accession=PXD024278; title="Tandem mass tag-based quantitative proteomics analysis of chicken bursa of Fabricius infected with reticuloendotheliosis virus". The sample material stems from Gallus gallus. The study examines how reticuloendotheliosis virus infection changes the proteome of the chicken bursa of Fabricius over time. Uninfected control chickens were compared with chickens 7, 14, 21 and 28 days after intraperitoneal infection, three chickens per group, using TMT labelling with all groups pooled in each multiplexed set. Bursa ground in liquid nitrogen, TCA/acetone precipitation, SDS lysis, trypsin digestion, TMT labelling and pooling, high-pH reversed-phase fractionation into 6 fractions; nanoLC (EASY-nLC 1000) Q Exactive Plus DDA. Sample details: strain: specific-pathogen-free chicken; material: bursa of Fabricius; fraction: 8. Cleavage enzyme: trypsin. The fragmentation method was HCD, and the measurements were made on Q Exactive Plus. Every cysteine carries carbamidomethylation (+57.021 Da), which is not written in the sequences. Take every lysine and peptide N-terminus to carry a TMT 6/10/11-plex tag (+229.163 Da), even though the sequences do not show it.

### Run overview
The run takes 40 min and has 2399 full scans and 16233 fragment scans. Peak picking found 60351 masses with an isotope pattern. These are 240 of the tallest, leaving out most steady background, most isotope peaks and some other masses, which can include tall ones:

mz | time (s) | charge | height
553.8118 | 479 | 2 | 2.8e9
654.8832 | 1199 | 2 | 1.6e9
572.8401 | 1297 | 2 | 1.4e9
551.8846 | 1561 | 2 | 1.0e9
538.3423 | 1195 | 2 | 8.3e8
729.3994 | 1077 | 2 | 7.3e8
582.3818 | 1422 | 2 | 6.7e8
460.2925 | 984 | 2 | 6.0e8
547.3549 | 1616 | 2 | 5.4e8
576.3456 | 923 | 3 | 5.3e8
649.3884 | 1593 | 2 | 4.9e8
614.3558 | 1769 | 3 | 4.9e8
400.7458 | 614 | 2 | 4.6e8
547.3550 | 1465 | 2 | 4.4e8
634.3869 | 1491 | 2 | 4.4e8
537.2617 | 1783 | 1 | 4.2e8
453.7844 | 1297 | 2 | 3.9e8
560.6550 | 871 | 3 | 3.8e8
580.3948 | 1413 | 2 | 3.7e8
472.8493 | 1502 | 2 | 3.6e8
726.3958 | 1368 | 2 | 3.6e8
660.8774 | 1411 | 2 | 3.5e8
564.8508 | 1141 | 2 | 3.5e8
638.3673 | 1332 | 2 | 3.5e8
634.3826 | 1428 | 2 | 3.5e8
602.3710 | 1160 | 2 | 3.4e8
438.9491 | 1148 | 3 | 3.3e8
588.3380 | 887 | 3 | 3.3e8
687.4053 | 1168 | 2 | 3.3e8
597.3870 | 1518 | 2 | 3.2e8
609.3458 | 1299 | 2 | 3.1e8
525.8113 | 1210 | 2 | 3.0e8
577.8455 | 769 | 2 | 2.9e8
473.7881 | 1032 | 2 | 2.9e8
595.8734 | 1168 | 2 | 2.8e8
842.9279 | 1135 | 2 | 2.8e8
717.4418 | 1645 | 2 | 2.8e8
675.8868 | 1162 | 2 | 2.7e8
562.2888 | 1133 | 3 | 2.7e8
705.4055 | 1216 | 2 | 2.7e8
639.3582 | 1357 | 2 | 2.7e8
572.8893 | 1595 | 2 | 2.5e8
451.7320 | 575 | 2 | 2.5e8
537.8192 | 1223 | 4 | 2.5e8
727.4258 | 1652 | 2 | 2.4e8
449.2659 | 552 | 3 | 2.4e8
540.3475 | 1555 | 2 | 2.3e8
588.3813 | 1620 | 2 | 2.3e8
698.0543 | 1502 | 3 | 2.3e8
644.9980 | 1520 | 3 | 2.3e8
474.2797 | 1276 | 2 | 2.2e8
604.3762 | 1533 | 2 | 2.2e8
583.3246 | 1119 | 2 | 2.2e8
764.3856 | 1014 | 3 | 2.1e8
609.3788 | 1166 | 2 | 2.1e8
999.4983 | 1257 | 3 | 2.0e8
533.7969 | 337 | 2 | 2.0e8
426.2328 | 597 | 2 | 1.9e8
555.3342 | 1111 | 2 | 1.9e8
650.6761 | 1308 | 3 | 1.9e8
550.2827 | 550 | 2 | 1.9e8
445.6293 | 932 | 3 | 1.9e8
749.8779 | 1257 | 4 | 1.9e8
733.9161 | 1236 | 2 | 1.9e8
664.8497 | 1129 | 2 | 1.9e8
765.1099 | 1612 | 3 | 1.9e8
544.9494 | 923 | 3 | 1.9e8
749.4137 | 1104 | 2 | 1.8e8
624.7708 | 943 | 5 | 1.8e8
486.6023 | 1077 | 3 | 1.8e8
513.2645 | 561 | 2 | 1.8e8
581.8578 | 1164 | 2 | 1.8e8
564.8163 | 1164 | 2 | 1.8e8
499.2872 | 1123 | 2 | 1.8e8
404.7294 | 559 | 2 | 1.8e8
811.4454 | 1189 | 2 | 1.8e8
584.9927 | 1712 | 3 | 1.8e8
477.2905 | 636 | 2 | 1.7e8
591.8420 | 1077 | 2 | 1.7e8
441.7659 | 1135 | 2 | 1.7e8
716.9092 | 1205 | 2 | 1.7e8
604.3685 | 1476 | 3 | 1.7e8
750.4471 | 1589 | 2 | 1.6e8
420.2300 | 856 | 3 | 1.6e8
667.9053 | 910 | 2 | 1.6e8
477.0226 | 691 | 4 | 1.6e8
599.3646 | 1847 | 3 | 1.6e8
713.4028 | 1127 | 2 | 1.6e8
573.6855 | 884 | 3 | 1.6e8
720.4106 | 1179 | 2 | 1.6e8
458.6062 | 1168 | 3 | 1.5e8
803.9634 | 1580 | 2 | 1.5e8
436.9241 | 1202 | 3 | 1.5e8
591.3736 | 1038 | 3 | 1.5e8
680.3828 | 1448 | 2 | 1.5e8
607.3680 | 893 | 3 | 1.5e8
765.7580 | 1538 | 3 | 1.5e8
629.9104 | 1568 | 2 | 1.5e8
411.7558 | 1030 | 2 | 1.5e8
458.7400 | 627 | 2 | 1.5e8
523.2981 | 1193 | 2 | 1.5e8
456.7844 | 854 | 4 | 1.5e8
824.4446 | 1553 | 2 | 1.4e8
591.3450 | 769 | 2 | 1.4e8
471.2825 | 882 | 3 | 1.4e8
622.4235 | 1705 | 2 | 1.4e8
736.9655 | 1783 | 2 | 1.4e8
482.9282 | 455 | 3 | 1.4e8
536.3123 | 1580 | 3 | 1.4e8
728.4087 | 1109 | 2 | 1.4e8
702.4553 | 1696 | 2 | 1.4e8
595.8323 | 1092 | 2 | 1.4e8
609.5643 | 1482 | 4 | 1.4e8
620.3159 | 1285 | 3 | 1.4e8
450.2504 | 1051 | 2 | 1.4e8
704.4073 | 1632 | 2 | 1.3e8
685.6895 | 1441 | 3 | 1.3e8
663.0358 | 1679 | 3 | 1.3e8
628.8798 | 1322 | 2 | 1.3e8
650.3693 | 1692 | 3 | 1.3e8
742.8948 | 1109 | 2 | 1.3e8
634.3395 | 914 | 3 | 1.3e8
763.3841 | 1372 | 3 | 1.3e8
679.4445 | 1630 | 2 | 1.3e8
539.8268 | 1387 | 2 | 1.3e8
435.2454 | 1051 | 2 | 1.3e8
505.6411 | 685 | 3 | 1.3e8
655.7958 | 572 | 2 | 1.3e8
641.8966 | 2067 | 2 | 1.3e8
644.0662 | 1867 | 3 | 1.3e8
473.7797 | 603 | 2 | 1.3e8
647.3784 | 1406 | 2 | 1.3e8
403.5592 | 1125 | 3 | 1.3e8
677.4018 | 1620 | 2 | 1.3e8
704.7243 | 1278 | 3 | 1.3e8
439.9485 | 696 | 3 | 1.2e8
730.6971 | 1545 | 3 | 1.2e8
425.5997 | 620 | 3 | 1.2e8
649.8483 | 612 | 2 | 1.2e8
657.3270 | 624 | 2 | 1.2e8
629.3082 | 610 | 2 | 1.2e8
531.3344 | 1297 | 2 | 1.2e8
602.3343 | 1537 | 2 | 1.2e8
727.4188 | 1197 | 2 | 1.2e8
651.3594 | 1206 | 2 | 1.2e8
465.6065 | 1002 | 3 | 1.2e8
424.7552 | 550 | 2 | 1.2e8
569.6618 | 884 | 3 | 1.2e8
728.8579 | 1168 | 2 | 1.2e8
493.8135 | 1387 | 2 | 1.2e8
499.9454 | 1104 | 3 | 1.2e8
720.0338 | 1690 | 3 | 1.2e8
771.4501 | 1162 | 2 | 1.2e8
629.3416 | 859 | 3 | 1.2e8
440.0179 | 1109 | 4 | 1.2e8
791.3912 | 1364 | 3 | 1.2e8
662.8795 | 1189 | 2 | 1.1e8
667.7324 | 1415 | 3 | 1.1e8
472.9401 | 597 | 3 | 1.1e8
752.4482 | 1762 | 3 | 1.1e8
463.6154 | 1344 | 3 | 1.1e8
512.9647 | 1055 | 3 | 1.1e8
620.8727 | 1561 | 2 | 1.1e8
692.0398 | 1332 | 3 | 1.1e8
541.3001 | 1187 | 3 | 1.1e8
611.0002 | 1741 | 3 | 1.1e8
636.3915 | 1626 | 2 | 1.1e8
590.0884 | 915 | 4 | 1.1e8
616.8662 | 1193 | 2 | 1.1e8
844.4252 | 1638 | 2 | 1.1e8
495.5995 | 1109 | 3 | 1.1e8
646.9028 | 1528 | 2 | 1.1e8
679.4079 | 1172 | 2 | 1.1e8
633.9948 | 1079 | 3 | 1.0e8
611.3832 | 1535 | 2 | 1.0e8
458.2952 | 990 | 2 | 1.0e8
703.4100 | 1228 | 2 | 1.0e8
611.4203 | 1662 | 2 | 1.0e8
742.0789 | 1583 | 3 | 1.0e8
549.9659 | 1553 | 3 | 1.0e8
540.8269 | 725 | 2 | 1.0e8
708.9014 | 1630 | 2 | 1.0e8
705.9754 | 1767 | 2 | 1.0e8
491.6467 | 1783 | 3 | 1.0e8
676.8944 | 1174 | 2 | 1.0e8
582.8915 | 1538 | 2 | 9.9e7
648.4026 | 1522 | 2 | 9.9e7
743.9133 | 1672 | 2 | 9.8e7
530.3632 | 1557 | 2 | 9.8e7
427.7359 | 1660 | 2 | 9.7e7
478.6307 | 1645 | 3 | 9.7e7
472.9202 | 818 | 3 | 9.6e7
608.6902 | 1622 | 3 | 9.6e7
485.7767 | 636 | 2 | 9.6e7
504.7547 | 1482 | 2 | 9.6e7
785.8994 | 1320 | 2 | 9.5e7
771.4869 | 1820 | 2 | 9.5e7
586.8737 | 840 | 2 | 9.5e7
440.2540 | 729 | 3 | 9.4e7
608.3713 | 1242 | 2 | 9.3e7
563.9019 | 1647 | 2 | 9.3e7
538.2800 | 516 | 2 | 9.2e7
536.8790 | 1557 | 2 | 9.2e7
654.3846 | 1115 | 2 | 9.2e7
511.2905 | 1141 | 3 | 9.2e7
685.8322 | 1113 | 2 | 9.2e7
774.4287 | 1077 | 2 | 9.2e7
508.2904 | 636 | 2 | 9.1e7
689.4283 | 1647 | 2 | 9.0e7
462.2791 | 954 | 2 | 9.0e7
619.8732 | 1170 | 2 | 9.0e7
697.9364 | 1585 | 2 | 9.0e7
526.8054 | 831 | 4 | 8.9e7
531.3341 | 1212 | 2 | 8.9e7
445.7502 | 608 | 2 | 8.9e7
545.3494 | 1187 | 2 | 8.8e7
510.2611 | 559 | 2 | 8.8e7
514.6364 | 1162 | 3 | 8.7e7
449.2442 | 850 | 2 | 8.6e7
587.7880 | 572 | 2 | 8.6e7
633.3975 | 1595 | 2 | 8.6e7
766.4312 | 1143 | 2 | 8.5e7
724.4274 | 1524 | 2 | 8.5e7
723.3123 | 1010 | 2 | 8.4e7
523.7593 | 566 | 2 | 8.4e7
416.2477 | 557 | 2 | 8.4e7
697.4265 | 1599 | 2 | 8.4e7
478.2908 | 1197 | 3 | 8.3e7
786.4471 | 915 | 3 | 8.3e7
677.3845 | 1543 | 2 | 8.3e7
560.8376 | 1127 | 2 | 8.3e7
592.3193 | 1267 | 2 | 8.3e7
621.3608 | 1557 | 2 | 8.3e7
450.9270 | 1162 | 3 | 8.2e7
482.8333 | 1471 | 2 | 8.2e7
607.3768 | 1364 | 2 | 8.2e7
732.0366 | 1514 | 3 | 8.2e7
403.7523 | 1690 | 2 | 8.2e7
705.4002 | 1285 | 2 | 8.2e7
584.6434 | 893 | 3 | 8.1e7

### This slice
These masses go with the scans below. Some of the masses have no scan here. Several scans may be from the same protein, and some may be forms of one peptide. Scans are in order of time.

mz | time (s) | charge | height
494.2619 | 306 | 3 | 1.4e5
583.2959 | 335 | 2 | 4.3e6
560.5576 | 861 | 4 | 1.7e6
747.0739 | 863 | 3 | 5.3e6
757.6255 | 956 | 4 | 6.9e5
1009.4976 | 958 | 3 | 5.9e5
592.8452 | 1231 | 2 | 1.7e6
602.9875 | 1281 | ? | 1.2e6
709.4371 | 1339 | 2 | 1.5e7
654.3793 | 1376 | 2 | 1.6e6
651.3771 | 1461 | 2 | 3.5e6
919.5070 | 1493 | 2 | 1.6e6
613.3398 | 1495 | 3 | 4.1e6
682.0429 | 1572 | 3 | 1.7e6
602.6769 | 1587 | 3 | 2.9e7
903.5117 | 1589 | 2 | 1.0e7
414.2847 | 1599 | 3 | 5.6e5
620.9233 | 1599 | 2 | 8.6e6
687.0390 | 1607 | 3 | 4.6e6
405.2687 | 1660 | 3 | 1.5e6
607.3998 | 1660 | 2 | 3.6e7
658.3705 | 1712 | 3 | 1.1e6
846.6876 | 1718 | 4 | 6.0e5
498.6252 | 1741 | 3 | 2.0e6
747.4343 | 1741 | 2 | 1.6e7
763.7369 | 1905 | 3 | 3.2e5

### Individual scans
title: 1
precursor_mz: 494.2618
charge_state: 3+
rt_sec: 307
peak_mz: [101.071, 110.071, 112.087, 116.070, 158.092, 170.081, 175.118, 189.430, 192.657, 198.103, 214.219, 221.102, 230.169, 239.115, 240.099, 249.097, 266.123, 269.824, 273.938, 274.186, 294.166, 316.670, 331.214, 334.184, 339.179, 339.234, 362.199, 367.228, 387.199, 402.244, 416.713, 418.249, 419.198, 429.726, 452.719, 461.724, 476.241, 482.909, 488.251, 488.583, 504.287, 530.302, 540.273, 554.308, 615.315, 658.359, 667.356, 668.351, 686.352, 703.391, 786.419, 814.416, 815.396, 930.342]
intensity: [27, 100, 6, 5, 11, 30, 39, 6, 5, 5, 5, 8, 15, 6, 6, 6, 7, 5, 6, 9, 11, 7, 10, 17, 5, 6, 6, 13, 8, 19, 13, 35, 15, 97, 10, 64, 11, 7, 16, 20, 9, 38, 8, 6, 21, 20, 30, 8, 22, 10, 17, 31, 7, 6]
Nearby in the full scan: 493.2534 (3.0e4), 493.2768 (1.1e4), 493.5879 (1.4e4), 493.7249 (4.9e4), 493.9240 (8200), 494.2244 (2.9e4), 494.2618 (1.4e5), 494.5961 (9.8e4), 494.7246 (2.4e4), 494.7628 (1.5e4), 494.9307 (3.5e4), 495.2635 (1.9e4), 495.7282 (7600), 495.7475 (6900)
Assignment: no reliable match

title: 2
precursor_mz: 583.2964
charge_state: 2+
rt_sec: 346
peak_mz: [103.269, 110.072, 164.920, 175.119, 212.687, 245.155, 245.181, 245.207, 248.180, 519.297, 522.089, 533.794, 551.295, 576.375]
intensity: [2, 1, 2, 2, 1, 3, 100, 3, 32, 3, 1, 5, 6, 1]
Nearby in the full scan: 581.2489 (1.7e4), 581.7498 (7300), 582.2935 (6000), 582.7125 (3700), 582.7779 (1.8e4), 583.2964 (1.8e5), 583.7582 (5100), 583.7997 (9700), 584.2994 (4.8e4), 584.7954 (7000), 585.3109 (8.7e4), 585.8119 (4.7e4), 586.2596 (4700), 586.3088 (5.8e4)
Assignment: unassigned

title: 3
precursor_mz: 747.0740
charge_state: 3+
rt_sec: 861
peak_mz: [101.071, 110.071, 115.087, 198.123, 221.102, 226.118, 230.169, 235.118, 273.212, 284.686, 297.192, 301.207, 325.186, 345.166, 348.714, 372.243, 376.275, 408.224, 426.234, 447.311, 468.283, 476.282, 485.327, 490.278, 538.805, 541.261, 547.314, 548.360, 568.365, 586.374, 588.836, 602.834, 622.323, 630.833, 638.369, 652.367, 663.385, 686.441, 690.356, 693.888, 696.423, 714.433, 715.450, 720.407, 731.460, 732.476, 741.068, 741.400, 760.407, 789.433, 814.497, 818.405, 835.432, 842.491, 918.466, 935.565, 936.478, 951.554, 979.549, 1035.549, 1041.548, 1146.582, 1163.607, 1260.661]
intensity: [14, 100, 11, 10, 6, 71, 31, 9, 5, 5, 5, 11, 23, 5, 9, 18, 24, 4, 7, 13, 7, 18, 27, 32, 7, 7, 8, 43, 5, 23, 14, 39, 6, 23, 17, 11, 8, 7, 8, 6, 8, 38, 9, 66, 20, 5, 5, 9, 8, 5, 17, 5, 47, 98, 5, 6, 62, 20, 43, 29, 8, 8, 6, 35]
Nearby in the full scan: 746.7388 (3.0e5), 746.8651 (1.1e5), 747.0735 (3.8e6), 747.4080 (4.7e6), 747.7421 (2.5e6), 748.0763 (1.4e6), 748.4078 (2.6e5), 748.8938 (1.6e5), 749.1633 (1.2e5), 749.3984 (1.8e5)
Assignment: AALTQQHPQVTN[Deamidated]GDTAK
Est. probability: 99%
From: Cyclic AMP-dependent transcription factor ATF-2 (ATF2, O93602)
Peak labels:
mz,ion
110.071,Imm-H
842.491,b6
226.118,int(PQ)
720.407,y5
936.478,y7
835.432,y6
548.360,y3
979.549,b7
602.834,b9(2+)
714.433,b5
1260.661,y10
490.278,b7(2+)
230.169,intact tag
1035.549,y8
485.327,b3
376.275,y1
325.186,int(PQV)
630.833,y10(2+)
586.374,b4
951.554,a7
372.243,b2
814.497,a6
101.071,Imm-Q
447.311,y2
301.207,b1
652.367,b10(2+)
198.123,int(PQ-CO)
741.400,precursor-NH3(3+)
235.118,int(HP)
663.385,y4
760.407,b12(2+)
696.423,b5-H2O
1146.582,y9-NH3
690.356,y11-H2O(2+)
538.805,b8(2+)
686.441,a5
541.261,int(PQVTN[Deamidated])
426.234,int(PQVT)
622.323,y10-NH3(2+)
1163.607,y9
693.888,b11-H2O(2+)
273.212,a1
918.466,y7-H2O
741.068,precursor-H2O(3+)
818.405,y6-NH3
568.365,b4-H2O

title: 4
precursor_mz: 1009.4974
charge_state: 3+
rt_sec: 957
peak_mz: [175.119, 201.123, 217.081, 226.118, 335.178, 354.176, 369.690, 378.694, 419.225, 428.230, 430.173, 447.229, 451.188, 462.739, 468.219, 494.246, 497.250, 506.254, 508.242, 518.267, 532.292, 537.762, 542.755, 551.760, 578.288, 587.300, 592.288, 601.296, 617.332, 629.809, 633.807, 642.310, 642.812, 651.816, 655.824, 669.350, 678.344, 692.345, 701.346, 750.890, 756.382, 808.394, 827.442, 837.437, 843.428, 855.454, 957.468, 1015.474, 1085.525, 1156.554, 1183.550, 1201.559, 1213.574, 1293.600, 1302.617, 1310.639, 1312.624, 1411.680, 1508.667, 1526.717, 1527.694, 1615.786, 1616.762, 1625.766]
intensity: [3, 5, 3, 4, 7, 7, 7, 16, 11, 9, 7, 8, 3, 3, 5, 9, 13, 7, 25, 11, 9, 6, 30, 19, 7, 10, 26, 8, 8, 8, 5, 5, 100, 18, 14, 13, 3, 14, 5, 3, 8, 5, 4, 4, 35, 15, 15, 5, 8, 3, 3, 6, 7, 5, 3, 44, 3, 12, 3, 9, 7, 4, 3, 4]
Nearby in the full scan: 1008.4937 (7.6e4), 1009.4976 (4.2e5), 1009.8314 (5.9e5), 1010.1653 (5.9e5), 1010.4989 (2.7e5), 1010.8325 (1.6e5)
Assignment: SSQHSVCSVTVVDTPGAQNPEVAGQSR
Est. probability: 99%
From: Myosin motor domain-containing protein (A0A8V1AK17)
Peak labels:
mz,ion
642.812,b10-H2O(2+)
1310.639,y13
843.428,y8
542.755,b8-H2O(2+)
592.288,b9-H2O(2+)
508.242,b7(2+)
551.760,b8(2+)
651.816,b10(2+)
378.694,b5(2+)
855.454,b6
957.468,y9
655.824,y13(2+)
692.345,b11-H2O(2+)
669.350,b4
1411.680,y14
518.267,y5
419.225,b6-H2O(2+)
428.230,b6(2+)
1526.717,y15
532.292,b3
756.382,b5
617.332,y6
601.296,b9(2+)
447.229,y4
1085.525,y10
369.690,b5-H2O(2+)
354.176,int(PGAQ)
335.178,b4(2+)
1213.574,y12
701.346,b11(2+)
1015.474,b7
808.394,b13(2+)
1293.600,y13-NH3
468.219,int(PGAQN)
201.123,int(VT)
1625.766,y16
837.437,b6-H2O
1615.786,b13
226.118,int(PGA)
1183.550,b9-H2O
750.890,b12(2+)
217.081,int(DT)
1302.617,b10
175.119,y1
1156.554,y11

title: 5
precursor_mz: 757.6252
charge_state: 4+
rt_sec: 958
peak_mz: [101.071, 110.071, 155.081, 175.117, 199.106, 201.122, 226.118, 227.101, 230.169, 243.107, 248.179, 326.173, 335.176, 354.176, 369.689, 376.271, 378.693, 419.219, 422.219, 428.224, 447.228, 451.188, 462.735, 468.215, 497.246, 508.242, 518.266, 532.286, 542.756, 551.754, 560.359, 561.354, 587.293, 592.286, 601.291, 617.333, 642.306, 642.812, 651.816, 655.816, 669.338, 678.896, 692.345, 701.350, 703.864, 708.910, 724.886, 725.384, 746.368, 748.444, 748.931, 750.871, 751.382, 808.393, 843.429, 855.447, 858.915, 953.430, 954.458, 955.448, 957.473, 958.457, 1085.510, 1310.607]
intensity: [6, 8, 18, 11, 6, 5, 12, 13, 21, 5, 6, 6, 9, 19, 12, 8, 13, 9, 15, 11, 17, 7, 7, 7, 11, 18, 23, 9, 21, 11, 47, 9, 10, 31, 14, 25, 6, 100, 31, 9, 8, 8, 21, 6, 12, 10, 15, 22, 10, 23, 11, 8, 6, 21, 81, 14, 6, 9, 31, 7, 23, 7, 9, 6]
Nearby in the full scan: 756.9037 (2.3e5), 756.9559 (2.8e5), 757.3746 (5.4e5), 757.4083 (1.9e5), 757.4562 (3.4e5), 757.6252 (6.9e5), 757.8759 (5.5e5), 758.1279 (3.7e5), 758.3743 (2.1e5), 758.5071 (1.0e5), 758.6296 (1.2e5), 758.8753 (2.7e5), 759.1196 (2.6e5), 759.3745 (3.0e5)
Assignment: SSQHSVCSVTVVDTPGAQNPEVAGQSR picked at isotope +1
Est. probability: 99%
From: Myosin motor domain-containing protein (A0A8V1AK17)
Peak labels:
mz,ion
642.812,b10-H2O(2+)
843.429,y8
651.816,b10(2+)
592.286,b9-H2O(2+)
954.458,y19-NH3(2+)
617.333,y6
518.266,y5
957.473,y9
230.169,intact tag
692.345,b11-H2O(2+)
808.393,b13(2+)
542.756,b8-H2O(2+)
354.176,int(PGAQ)
155.081,int(PG)
508.242,b7(2+)
447.228,y4
422.219,y8(2+)
855.447,b6
601.291,b9(2+)
378.693,b5(2+)
227.101,int(PE)
369.689,b5-H2O(2+)
226.118,int(PGA)
551.754,b8(2+)
175.117,y1
428.224,b6(2+)
746.368,y7
655.816,y13(2+)
419.219,b6-H2O(2+)
532.286,b3
1085.510,y10
335.176,b4(2+)
110.071,Imm-H
669.338,b4
750.871,b12(2+)
468.215,int(PGAQN)
199.106,int(TP)
858.915,b14(2+)
1310.607,b24-NH3(2+)
326.173,b4-H2O(2+)
701.350,b11(2+)
101.071,Imm-Q
243.107,int(QN)
201.122,int(VT)

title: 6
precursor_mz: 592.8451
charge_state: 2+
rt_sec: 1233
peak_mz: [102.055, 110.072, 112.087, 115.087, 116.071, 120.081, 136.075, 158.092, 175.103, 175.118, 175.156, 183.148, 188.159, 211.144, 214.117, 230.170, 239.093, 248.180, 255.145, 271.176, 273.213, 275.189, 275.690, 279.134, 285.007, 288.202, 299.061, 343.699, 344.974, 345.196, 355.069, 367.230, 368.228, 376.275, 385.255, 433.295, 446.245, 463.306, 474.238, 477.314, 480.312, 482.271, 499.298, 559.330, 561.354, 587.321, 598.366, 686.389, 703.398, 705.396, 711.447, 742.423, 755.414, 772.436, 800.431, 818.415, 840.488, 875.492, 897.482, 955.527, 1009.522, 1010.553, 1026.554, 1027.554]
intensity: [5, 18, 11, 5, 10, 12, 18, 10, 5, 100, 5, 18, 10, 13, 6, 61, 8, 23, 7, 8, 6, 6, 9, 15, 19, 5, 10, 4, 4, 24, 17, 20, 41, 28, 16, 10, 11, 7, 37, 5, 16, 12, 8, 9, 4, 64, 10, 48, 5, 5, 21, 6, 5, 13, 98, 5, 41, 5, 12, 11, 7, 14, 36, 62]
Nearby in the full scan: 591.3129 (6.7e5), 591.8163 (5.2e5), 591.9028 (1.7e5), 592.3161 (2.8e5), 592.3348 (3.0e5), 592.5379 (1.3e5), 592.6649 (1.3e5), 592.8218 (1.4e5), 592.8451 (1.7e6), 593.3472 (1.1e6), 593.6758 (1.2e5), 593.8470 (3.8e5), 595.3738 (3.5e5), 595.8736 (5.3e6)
Assignment: DEIVNPLR
Est. probability: 99%
From: Ubiquitin carboxyl-terminal hydrolase CYLD (LOC420294, A0A8V0Y2H4)
Peak labels:
mz,ion
175.118,y1
800.431,b5
587.321,b3
230.170,intact tag
686.389,b4
840.488,y7
368.228,y3-NH3
474.238,b2
345.196,b1
711.447,y6
183.148,int(PL-CO)
385.255,y3
772.436,a5
211.144,int(PL)
897.482,b6
482.271,y4-NH3
112.087,Imm-R-NH3
446.245,a2
158.092,y1-NH3
598.366,y5
559.330,a3
271.176,y2-NH3
499.298,y4
214.117,int(VN)
288.202,y2
102.055,Imm-E

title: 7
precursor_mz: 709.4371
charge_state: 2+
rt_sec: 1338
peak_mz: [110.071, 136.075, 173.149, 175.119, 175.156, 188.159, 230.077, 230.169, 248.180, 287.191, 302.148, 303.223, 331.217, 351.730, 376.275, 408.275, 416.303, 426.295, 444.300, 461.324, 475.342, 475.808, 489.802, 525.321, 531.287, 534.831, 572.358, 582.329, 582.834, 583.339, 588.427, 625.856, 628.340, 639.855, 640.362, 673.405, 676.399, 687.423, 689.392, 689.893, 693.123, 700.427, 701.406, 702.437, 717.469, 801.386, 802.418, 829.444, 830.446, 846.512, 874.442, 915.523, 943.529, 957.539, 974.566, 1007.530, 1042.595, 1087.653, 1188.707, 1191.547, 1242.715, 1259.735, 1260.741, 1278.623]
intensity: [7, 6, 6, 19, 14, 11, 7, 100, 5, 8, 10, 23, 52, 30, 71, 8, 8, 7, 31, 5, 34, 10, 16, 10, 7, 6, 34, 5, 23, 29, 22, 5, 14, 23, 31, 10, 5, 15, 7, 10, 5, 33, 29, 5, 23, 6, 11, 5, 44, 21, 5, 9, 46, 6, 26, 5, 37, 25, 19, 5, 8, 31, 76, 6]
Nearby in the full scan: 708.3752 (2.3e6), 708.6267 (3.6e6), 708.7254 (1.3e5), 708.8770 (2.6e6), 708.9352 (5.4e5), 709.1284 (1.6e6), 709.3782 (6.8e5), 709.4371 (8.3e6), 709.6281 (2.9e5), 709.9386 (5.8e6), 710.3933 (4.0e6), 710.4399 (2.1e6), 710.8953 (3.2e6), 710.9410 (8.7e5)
Assignment: TLQEELVK
Est. probability: 99%
From: 3'-5' exoribonuclease (POLR2A, A0A8V0X8E6)
Peak labels:
mz,ion
230.169,intact tag
376.275,y1
331.217,b1
943.529,b6
830.446,b5
1042.595,b7
572.358,b3
475.342,y2
700.427,precursor-H2O(2+)
444.300,b2
701.406,b4
974.566,y6
1087.653,y7
303.223,a1
717.469,y4
588.427,y3
846.512,y5
673.405,a4
416.303,a2
426.295,b2-H2O
957.539,y6-NH3

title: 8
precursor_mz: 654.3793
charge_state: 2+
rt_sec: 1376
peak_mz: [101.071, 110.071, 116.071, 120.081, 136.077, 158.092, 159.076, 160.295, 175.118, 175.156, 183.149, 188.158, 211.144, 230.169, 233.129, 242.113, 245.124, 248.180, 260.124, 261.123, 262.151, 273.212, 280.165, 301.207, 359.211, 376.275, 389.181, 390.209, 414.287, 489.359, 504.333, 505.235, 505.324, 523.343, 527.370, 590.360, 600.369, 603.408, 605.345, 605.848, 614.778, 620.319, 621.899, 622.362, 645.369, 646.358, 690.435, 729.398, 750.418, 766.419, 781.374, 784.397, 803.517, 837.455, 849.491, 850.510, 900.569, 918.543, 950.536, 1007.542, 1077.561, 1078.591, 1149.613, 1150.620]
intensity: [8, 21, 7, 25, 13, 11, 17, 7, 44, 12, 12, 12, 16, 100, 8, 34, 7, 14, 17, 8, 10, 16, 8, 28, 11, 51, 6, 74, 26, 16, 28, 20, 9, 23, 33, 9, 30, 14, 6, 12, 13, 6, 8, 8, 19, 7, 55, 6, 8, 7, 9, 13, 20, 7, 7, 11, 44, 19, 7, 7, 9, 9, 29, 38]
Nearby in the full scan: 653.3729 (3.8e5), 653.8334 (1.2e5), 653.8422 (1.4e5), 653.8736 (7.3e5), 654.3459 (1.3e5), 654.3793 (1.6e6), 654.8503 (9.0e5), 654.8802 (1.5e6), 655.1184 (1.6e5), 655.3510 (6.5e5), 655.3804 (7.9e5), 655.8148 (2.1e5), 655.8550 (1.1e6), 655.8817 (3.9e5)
Assignment: AIIYIN[Deamidated]QSR
Est. probability: 99%
From: Fetuin B (FETUB, A0A8V0YUY5)
Peak labels:
mz,ion
230.169,intact tag
390.209,y3
690.435,b4
175.118,y1
527.370,b3
301.207,b1
414.287,b2
803.517,b5
505.235,y4
918.543,b6
645.369,precursor-H2O(2+)
273.212,a1
136.077,Imm-Y
158.092,y1-NH3
262.151,y2
781.374,y6
101.071,Imm-Q
1007.542,y8
245.124,y2-NH3

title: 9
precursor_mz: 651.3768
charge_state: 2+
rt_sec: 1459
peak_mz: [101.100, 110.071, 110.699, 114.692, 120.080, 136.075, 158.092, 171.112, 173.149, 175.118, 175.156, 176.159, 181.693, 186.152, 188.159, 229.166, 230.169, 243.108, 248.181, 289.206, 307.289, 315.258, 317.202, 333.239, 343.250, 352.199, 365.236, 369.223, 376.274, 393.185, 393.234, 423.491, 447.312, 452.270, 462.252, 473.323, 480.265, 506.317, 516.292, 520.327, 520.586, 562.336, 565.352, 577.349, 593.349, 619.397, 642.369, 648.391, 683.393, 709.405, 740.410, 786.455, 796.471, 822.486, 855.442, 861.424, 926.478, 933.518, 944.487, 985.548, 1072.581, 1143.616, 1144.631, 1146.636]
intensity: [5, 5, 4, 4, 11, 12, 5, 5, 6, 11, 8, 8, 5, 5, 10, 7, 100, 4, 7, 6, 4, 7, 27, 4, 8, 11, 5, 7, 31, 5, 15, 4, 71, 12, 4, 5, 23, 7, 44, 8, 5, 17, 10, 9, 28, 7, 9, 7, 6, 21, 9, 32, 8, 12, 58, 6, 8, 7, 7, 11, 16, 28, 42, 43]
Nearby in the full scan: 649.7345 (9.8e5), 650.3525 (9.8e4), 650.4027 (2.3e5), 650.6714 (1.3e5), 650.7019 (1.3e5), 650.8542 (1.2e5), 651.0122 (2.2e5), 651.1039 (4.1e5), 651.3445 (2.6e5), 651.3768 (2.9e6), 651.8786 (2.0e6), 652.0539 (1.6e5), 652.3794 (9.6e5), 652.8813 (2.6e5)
Assignment: SYLFDAK
Est. probability: 99%
From: ATP synthase subunit b (ATP5PB, A0A8V1A4N7)
Peak labels:
mz,ion
230.169,intact tag
447.312,y2
855.442,b5
376.274,y1
593.349,b3
317.202,b1
480.265,b2
709.405,y4
562.336,y3
822.486,y5
452.270,a2
136.075,Imm-Y
120.080,Imm-F
985.548,y6
565.352,a3
642.369,precursor-H2O(2+)
740.410,b4
926.478,b6
289.206,a1
462.252,b2-H2O

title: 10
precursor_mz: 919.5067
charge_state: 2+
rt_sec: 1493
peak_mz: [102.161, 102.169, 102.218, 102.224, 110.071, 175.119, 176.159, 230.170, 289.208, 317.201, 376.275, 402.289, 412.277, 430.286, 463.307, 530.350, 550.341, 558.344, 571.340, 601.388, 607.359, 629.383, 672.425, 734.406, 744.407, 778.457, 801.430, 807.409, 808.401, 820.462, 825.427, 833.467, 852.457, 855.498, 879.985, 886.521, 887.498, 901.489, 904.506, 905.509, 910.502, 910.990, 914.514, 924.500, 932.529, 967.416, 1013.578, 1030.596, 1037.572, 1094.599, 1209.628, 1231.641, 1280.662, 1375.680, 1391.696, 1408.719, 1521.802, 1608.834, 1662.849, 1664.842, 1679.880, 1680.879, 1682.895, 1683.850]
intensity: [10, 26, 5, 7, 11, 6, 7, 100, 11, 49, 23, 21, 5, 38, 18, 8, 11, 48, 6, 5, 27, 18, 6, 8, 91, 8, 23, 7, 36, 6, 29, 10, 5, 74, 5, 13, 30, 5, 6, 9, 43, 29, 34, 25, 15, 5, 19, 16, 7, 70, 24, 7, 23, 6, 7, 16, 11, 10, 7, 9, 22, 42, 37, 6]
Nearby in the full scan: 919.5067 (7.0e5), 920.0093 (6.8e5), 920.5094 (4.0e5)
Assignment: SIQADGLVW[Dioxidation]GSSK
Est. probability: 90%
From: Elongation factor 1-beta (EEF1B2, A0A8V0ZZR6)
Peak labels:
mz,ion
230.170,intact tag
744.407,b5
1094.599,y8
317.201,b1
558.344,b3
910.502,precursor-H2O(2+)
430.286,b2
808.401,y5-NH3
914.514,b7
825.427,y5
910.990,precursor-NH3(2+)
607.359,y4
924.500,y6
1209.628,y9
376.275,y1
1280.662,y10
801.430,b6
402.289,a2
1013.578,b8
463.307,y2
629.383,b4
1408.719,y11
886.521,a7
1521.802,y12
550.341,y3
289.208,a1
530.350,a3
1231.641,b9
1391.696,y11-NH3
807.409,y5-H2O
1037.572,y7
601.388,a4
412.277,b2-H2O

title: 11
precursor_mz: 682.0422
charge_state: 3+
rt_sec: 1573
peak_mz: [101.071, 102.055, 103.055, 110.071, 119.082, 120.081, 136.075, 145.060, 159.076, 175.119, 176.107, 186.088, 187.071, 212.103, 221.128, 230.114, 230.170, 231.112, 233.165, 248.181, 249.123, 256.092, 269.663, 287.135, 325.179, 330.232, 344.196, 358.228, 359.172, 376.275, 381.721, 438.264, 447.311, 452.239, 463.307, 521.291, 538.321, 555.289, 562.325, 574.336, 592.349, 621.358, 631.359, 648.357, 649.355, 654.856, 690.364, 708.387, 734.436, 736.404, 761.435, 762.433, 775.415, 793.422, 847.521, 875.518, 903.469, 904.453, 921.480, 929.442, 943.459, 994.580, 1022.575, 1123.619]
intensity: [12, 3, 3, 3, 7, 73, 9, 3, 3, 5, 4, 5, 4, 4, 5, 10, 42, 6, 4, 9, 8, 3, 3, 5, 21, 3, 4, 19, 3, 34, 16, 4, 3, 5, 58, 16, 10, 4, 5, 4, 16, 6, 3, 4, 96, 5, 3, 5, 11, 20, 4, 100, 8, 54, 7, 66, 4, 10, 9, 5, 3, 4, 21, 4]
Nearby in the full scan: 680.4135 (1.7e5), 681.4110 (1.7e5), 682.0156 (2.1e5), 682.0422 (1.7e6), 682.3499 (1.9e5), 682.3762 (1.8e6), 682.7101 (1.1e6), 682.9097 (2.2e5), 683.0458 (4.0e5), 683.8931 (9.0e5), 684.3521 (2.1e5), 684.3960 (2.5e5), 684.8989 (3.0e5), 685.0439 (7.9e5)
Assignment: QYQLLFTQGSGESK
Est. probability: 99%
From: Histocompatibility minor 13 (HM13, A0A8V0YPC3)
Peak labels:
mz,ion
762.433,b4
649.355,b3
120.081,Imm-F
875.518,b5
463.307,y2
793.422,y6
230.170,intact tag
376.275,y1
1022.575,b6
736.404,y5
358.228,b1
521.291,b2
592.349,y3
101.071,Imm-Q
734.436,a4
230.114,int(TQ)
904.453,y7-NH3
136.075,Imm-Y
921.480,y7
775.415,y6-H2O
249.123,int(FT)
847.521,a5
231.112,int(FT-H2O)
621.358,a3
221.128,int(FT-CO)
186.088,int(QG)
287.135,int(TQG)
452.239,y7-H2O(2+)
187.071,int(GE)
574.336,y3-H2O
903.469,y7-H2O
212.103,int(TQ-H2O)
330.232,a1
145.060,int(GS)
102.055,Imm-E
159.076,int(GE-CO)
631.359,y4-H2O

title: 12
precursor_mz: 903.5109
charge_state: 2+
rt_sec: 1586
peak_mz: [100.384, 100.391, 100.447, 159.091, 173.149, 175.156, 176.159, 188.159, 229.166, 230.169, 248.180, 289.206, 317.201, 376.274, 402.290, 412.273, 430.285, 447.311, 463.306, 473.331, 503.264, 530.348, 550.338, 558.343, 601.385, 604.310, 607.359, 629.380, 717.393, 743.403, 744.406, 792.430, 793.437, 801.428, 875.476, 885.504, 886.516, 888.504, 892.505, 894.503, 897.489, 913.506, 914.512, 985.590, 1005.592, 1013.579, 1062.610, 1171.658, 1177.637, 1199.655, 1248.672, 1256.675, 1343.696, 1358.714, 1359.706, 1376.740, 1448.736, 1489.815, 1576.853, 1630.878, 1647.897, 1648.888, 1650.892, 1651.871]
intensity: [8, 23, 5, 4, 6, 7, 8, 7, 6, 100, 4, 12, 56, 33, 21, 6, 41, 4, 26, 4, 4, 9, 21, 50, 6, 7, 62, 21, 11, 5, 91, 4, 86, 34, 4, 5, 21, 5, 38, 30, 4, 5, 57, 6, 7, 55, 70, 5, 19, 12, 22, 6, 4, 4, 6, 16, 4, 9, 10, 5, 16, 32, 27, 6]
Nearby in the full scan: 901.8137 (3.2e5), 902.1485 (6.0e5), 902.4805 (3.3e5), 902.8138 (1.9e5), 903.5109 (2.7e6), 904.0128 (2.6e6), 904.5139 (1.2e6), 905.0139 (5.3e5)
Against scan 10, this peptide measures about 31.99 Da lighter. The peaks in common include that scan's b5, b6, b7, b8, y1, y2, y3 and y4. Shifted by that mass: scan 10's b9 to 1199.655, y5 to 793.437, y6 to 892.505, y7 to 1005.592, y8 to 1062.610.
Assignment: SIQADGLVWGSSK
Est. probability: 99%
From: Elongation factor 1-beta (EEF1B2, A0A8V0ZZR6)
Peak labels:
mz,ion
230.169,intact tag
744.406,b5
793.437,y5
1062.610,y8
607.359,y4
914.512,b7
317.201,b1
1013.579,b8
558.343,b3
430.285,b2
892.505,y6
801.428,b6
376.274,y1
894.503,precursor-H2O(2+)
463.306,y2
1248.672,y10
402.290,a2
550.338,y3
629.380,b4
886.516,a7
1177.637,y9
1376.740,y11
1199.655,b9
289.206,a1
1489.815,y12
530.348,a3
1005.592,y7
1256.675,b10
1359.706,y11-NH3
985.590,a8
601.385,a4
412.273,b2-H2O
1171.658,a9
897.489,b7-NH3
159.091,Imm-W
875.476,y6-NH3
1358.714,y11-H2O

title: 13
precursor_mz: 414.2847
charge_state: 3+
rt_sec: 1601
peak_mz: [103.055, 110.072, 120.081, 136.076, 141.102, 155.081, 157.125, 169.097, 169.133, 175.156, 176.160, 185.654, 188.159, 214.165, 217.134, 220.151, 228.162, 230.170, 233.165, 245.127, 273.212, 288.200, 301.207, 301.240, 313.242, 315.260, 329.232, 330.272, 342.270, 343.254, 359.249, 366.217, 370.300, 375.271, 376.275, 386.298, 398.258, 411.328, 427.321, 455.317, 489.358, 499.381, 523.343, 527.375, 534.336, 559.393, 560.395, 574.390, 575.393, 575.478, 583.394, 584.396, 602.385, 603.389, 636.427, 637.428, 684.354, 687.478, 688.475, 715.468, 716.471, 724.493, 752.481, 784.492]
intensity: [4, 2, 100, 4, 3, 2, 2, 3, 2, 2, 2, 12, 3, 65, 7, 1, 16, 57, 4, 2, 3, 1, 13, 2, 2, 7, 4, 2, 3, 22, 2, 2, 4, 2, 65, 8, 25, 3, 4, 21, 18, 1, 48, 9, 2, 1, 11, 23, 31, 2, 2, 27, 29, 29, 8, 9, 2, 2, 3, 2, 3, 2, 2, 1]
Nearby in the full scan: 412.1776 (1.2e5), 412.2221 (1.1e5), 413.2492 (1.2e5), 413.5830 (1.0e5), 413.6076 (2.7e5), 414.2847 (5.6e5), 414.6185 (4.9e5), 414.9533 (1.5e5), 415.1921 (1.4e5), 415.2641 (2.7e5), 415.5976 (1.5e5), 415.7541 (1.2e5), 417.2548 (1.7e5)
Assignment: ALLGPALK
Est. probability: 99%
From: Replication factor C subunit 2 (RFC2, P53033)
Peak labels:
mz,ion
376.275,y1
230.170,intact tag
584.396,b4
489.358,y2
301.207,b1
560.395,y3
527.375,b3
386.298,a2
273.212,a1
752.481,b6
359.249,y1-NH3
724.493,a6
499.381,a3

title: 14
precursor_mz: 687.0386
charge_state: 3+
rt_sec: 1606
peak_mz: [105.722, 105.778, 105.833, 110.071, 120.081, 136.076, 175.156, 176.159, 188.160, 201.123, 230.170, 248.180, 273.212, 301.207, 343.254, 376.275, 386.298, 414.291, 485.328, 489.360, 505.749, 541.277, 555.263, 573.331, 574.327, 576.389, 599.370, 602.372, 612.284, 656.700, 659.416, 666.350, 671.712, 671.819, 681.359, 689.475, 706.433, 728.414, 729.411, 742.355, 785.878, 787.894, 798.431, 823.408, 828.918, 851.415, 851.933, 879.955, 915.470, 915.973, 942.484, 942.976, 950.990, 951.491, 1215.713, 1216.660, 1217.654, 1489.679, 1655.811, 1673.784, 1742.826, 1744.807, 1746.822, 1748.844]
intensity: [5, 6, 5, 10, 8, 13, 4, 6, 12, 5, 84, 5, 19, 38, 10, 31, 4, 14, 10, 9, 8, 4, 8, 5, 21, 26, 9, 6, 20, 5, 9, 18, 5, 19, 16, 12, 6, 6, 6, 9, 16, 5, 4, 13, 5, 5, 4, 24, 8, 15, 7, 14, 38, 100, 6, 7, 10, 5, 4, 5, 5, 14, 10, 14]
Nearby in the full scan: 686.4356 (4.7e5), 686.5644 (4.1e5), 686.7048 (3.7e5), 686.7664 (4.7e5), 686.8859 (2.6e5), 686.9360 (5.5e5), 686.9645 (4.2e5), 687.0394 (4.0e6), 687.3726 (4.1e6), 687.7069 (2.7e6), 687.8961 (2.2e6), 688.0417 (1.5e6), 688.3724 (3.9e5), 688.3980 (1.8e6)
Assignment: unassigned

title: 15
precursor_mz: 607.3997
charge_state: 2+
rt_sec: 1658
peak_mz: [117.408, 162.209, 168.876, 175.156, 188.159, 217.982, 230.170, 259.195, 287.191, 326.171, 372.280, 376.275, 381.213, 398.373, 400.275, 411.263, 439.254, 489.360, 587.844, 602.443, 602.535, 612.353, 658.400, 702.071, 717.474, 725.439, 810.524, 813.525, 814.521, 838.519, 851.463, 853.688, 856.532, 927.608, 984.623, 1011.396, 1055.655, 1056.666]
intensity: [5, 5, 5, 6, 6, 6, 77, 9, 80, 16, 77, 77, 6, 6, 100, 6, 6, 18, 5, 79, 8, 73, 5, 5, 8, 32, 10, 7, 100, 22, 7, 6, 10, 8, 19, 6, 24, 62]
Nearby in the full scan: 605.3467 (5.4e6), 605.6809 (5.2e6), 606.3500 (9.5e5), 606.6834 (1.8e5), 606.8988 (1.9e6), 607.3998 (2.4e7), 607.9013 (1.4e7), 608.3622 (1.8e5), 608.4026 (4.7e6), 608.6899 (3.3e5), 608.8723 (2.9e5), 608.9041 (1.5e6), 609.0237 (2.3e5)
Assignment: GLPDLIK
Est. probability: 99%
From: Glutamine--fructose-6-phosphate aminotransferase [isomerizing] 1 (GFPT1, A0A8V0Z9C7)
Peak labels:
mz,ion
814.521,y5
400.275,b2
287.191,b1
602.443,y3
372.280,a2
376.275,y1
230.170,intact tag
612.353,b4
725.439,b5
838.519,b6
489.360,y2
326.171,int(LPD)
810.524,a6
259.195,a1
717.474,y4
927.608,y6
439.254,int(LPDL)

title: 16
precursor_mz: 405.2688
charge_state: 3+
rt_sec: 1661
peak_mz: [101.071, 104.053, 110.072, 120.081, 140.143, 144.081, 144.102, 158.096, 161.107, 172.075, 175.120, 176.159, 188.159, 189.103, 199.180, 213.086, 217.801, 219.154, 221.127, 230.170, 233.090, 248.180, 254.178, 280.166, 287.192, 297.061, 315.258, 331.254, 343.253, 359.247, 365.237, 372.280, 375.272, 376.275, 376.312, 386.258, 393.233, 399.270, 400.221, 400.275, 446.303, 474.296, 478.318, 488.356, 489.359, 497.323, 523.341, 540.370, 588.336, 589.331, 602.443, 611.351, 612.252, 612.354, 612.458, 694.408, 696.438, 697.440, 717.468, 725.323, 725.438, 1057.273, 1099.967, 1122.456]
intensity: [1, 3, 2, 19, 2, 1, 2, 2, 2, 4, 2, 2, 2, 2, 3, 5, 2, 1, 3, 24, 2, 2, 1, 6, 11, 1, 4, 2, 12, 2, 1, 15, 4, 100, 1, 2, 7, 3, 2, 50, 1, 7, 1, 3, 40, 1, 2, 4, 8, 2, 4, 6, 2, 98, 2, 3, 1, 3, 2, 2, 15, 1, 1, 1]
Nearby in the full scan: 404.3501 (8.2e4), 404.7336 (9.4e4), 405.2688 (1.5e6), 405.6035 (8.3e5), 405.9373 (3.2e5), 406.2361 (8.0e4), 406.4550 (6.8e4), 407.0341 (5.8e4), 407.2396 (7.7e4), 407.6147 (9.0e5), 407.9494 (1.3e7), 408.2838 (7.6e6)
Same neutral mass as scan 15, in a different charge state and at about the same time. Recurring here: that scan's b1, b2, b4, b5, y1, y2, y3 and y4.
Assignment: GLPDLIK
Est. probability: 99%
From: Glutamine--fructose-6-phosphate aminotransferase [isomerizing] 1 (GFPT1, A0A8V0Z9C7)
Peak labels:
mz,ion
376.275,y1
612.354,b4
400.275,b2
489.359,y2
230.170,intact tag
372.280,a2
725.438,b5
287.192,b1
213.086,int(PD)
602.443,y3
697.440,a5
359.247,y1-NH3
717.468,y4
497.323,b3

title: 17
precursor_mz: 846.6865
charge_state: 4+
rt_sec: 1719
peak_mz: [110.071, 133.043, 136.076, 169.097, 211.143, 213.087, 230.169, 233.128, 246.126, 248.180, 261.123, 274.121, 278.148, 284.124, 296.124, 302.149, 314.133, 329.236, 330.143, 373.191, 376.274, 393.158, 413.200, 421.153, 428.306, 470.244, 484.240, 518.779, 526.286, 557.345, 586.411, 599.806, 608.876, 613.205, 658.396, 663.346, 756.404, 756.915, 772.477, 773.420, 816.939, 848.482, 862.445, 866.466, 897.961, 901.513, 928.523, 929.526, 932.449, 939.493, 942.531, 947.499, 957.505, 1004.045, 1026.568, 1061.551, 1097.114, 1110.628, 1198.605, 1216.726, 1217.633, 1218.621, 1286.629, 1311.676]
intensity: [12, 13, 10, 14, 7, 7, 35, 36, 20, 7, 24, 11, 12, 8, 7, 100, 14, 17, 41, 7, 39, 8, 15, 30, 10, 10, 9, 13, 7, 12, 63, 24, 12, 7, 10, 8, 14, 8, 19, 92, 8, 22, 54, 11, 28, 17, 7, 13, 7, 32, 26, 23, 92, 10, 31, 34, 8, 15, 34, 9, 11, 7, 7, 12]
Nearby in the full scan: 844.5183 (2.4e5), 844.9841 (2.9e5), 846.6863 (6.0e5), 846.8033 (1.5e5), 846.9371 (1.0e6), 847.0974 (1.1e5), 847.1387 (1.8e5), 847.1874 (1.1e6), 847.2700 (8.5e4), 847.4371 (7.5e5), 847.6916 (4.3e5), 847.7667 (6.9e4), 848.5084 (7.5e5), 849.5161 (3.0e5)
Assignment: VVETDPSPYCIVAPDTVIHCEGEPIK
Est. probability: 99%
From: Transitional endoplasmic reticulum ATPase (VCP, A0A8V0YHC8)
Peak labels:
mz,ion
773.420,b5
957.505,b7
586.411,y3
862.445,y13(2+)
376.274,y1
233.128,int(PY-CO)
230.169,intact tag
1061.551,y7
1198.605,y8
939.493,b7-H2O
421.153,int(PYC)
897.961,y14(2+)
261.123,int(PY)
599.806,y8(2+)
947.499,y15(2+)
246.126,int(CI-CO)
772.477,y5
901.513,y6
329.236,b1
413.200,int(PDTV)
314.133,int(TDP)
169.097,int(AP)
756.404,y11(2+)
133.043,Imm-C(cam)
1311.676,y9
110.071,Imm-H
557.345,b3
1217.633,b9
274.121,int(CI)
428.306,b2
658.396,b4
1004.045,y16(2+)
136.076,Imm-Y
663.346,int(PDTVIH)
284.124,int(APD)
373.191,int(CIV)
213.087,int(DP)
526.286,int(PDTVI)
296.124,int(TDP-H2O)
211.143,int(PI)

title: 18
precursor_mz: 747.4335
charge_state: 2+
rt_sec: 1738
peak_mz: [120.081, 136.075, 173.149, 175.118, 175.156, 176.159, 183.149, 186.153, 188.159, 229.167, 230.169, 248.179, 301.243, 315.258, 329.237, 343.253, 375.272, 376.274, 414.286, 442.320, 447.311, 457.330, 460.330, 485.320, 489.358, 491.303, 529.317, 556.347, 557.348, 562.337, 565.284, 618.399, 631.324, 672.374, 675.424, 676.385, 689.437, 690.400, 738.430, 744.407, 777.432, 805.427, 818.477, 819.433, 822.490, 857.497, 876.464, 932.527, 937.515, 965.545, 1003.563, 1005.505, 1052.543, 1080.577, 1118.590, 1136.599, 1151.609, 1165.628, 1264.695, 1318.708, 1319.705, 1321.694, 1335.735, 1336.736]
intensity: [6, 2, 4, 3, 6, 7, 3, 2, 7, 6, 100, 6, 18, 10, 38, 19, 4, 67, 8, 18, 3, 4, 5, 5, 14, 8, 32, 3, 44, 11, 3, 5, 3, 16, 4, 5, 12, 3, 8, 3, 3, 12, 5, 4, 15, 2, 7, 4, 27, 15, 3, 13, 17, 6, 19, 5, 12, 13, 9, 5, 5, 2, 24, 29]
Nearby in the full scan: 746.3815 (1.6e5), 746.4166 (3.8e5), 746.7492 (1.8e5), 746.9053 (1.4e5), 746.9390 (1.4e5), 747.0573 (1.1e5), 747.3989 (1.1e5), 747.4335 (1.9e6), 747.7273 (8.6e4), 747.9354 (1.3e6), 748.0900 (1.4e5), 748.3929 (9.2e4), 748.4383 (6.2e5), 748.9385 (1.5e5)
Assignment: VLN[Deamidated]DFLADK
Est. probability: 99%
From: Elongation factor 1-beta (EEF1B2, A0A8V0ZZR6)
Peak labels:
mz,ion
230.169,intact tag
376.274,y1
557.348,b3
329.237,b1
937.515,y6
1118.590,b8
301.243,a1
442.320,b2
1052.543,y7
672.374,b4
822.490,y5
1165.628,y8
562.337,y3
491.303,y2
738.430,precursor-H2O(2+)
120.081,Imm-F
932.527,b6
675.424,y4
1003.563,b7

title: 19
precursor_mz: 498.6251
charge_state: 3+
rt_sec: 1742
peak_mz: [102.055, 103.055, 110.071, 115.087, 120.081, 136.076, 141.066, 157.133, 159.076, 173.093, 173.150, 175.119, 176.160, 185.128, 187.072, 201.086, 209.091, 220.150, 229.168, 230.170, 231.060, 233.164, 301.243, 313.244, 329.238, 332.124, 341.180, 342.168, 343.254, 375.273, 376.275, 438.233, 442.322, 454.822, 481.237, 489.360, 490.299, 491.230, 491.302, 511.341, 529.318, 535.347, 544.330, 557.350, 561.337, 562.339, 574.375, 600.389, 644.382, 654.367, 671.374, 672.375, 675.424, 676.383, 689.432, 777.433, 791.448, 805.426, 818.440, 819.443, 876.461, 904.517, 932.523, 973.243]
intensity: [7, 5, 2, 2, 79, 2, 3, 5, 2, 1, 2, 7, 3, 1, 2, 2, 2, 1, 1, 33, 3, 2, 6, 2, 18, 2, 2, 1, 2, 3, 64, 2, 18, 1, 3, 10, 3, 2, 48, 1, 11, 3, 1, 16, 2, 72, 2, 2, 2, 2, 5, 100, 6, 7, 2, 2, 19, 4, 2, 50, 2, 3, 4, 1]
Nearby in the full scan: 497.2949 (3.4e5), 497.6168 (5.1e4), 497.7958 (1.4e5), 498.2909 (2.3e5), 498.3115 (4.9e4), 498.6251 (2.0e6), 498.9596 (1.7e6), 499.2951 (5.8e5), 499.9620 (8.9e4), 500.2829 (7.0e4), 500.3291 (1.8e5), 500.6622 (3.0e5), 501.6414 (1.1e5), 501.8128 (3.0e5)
The same neutral mass as scan 18, at another charge and at about the same time. Recurring here: scan 18's b2, b3, b4, b6, y1, y2, y3 and y4.
Assignment: VLN[Deamidated]DFLADK
Est. probability: 99%
From: Elongation factor 1-beta (EEF1B2, A0A8V0ZZR6)
Peak labels:
mz,ion
672.375,b4
120.081,Imm-F
562.339,y3
376.275,y1
819.443,b5
491.302,y2
230.170,intact tag
791.448,a5
329.238,b1
442.322,b2
557.350,b3
301.243,a1
675.424,y4
157.133,int(LA-CO)
932.523,b6
231.060,int(N[Deamidated]D)
159.076,int(AD-CO)
187.072,int(AD)
654.367,b4-H2O
644.382,a4
185.128,int(LA)
544.330,y3-H2O

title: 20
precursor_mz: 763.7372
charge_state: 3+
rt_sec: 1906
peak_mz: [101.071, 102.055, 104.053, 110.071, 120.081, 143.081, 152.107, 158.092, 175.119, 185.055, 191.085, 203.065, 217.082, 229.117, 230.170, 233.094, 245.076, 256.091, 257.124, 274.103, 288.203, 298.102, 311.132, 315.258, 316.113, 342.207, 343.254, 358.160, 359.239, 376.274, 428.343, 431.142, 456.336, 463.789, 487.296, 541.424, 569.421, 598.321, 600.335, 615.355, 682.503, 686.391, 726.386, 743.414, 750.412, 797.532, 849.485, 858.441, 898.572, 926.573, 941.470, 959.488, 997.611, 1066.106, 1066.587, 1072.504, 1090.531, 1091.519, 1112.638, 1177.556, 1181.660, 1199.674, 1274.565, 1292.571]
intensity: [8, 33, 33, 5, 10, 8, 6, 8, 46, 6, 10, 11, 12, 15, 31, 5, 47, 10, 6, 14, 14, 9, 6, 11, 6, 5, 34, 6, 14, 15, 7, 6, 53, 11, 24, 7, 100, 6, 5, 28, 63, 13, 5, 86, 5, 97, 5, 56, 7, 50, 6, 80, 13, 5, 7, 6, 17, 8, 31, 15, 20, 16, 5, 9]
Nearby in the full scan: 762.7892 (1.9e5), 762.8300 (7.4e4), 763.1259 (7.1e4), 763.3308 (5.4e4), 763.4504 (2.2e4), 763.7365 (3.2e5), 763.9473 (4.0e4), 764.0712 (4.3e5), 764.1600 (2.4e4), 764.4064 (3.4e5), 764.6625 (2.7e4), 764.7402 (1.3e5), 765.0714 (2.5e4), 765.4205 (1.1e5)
Assignment: IIILDEADSMTDGAQQALR
Est. probability: 99%
From: Replication factor C subunit 2 (RFC2, P53033)
Peak labels:
mz,ion
569.421,b3
797.532,b5
743.414,y7
959.488,y9
682.503,b4
858.441,y8
456.336,b2
926.573,b6
245.076,int(DE)
175.119,y1
343.254,b1
102.055,Imm-E
104.053,Imm-M
1112.638,b8
230.170,intact tag
615.355,y5
487.296,y4
1181.660,b9-H2O
1090.531,y10
1199.674,b9
229.117,int(LD)
1177.556,y11
288.203,y2
359.239,y3
274.103,int(ADS)
686.391,y6
997.611,b7
217.082,int(TD)
315.258,a1
203.065,int(DS)
256.091,int(ADS-H2O)
298.102,int(DEA-H2O)
101.071,Imm-Q
158.092,y1-NH3
898.572,a6
428.343,a2
541.424,a3
431.142,int(DEAD)
185.055,int(DS-H2O)
358.160,int(LDE)
257.124,int(QQ)
941.470,y9-H2O
316.113,int(DEA)
233.094,int(MT)
1274.565,y12-H2O
726.386,y7-NH3

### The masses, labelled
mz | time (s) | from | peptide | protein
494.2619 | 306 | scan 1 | no label | -
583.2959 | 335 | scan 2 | no label | -
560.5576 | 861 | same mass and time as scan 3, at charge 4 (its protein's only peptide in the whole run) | AALTQQHPQVTN[Deamidated]GDTAK | ATF2 (rests on one peptide)
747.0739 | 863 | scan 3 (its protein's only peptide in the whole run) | AALTQQHPQVTN[Deamidated]GDTAK | ATF2 (rests on one peptide)
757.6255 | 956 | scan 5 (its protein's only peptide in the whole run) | SSQHSVCSVTVVDTPGAQNPEVAGQSR picked at isotope +1 | Myosin motor domain-containing protein (A0A8V1AK17) (rests on one peptide)
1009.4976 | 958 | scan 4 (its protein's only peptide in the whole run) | SSQHSVCSVTVVDTPGAQNPEVAGQSR | Myosin motor domain-containing protein (A0A8V1AK17) (rests on one peptide)
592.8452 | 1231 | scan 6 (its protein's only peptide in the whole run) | DEIVNPLR | Ubiquitin carboxyl-terminal hydrolase CYLD (A0A8V0Y2H4) (rests on one peptide)
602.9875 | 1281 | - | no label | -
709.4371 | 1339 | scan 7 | TLQEELVK | POLR2A
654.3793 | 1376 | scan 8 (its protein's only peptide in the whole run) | AIIYIN[Deamidated]QSR | FETUB (rests on one peptide)
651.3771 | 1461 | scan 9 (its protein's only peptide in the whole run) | SYLFDAK | ATP5PB (rests on one peptide)
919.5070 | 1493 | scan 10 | SIQADGLVW[Dioxidation]GSSK | EEF1B2
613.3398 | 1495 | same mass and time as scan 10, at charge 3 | SIQADGLVW[Dioxidation]GSSK | EEF1B2
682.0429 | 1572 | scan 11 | QYQLLFTQGSGESK | HM13
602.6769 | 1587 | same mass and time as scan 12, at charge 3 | SIQADGLVWGSSK | EEF1B2
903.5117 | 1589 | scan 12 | SIQADGLVWGSSK | EEF1B2
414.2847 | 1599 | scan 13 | ALLGPALK | RFC2
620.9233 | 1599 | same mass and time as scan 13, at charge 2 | ALLGPALK | RFC2
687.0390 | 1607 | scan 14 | no label | -
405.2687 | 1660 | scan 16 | GLPDLIK | GFPT1
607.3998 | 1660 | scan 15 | GLPDLIK | GFPT1
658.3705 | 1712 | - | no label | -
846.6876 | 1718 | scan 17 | VVETDPSPYCIVAPDTVIHCEGEPIK | VCP
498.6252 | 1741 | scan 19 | VLN[Deamidated]DFLADK | EEF1B2
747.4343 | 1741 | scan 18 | VLN[Deamidated]DFLADK | EEF1B2
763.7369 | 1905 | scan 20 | IIILDEADSMTDGAQQALR | RFC2

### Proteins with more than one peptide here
- Scans 10, 12, 18 and 19: 2 peptides of Elongation factor 1-beta (EEF1B2, A0A8V0ZZR6). These scans cover residues 14-22 and 163-175 of its 227 residues.
- Scans 13 and 20: 2 peptides of Replication factor C subunit 2 (RFC2, P53033). These scans cover residues 97-104 and 142-160 of its 359 residues.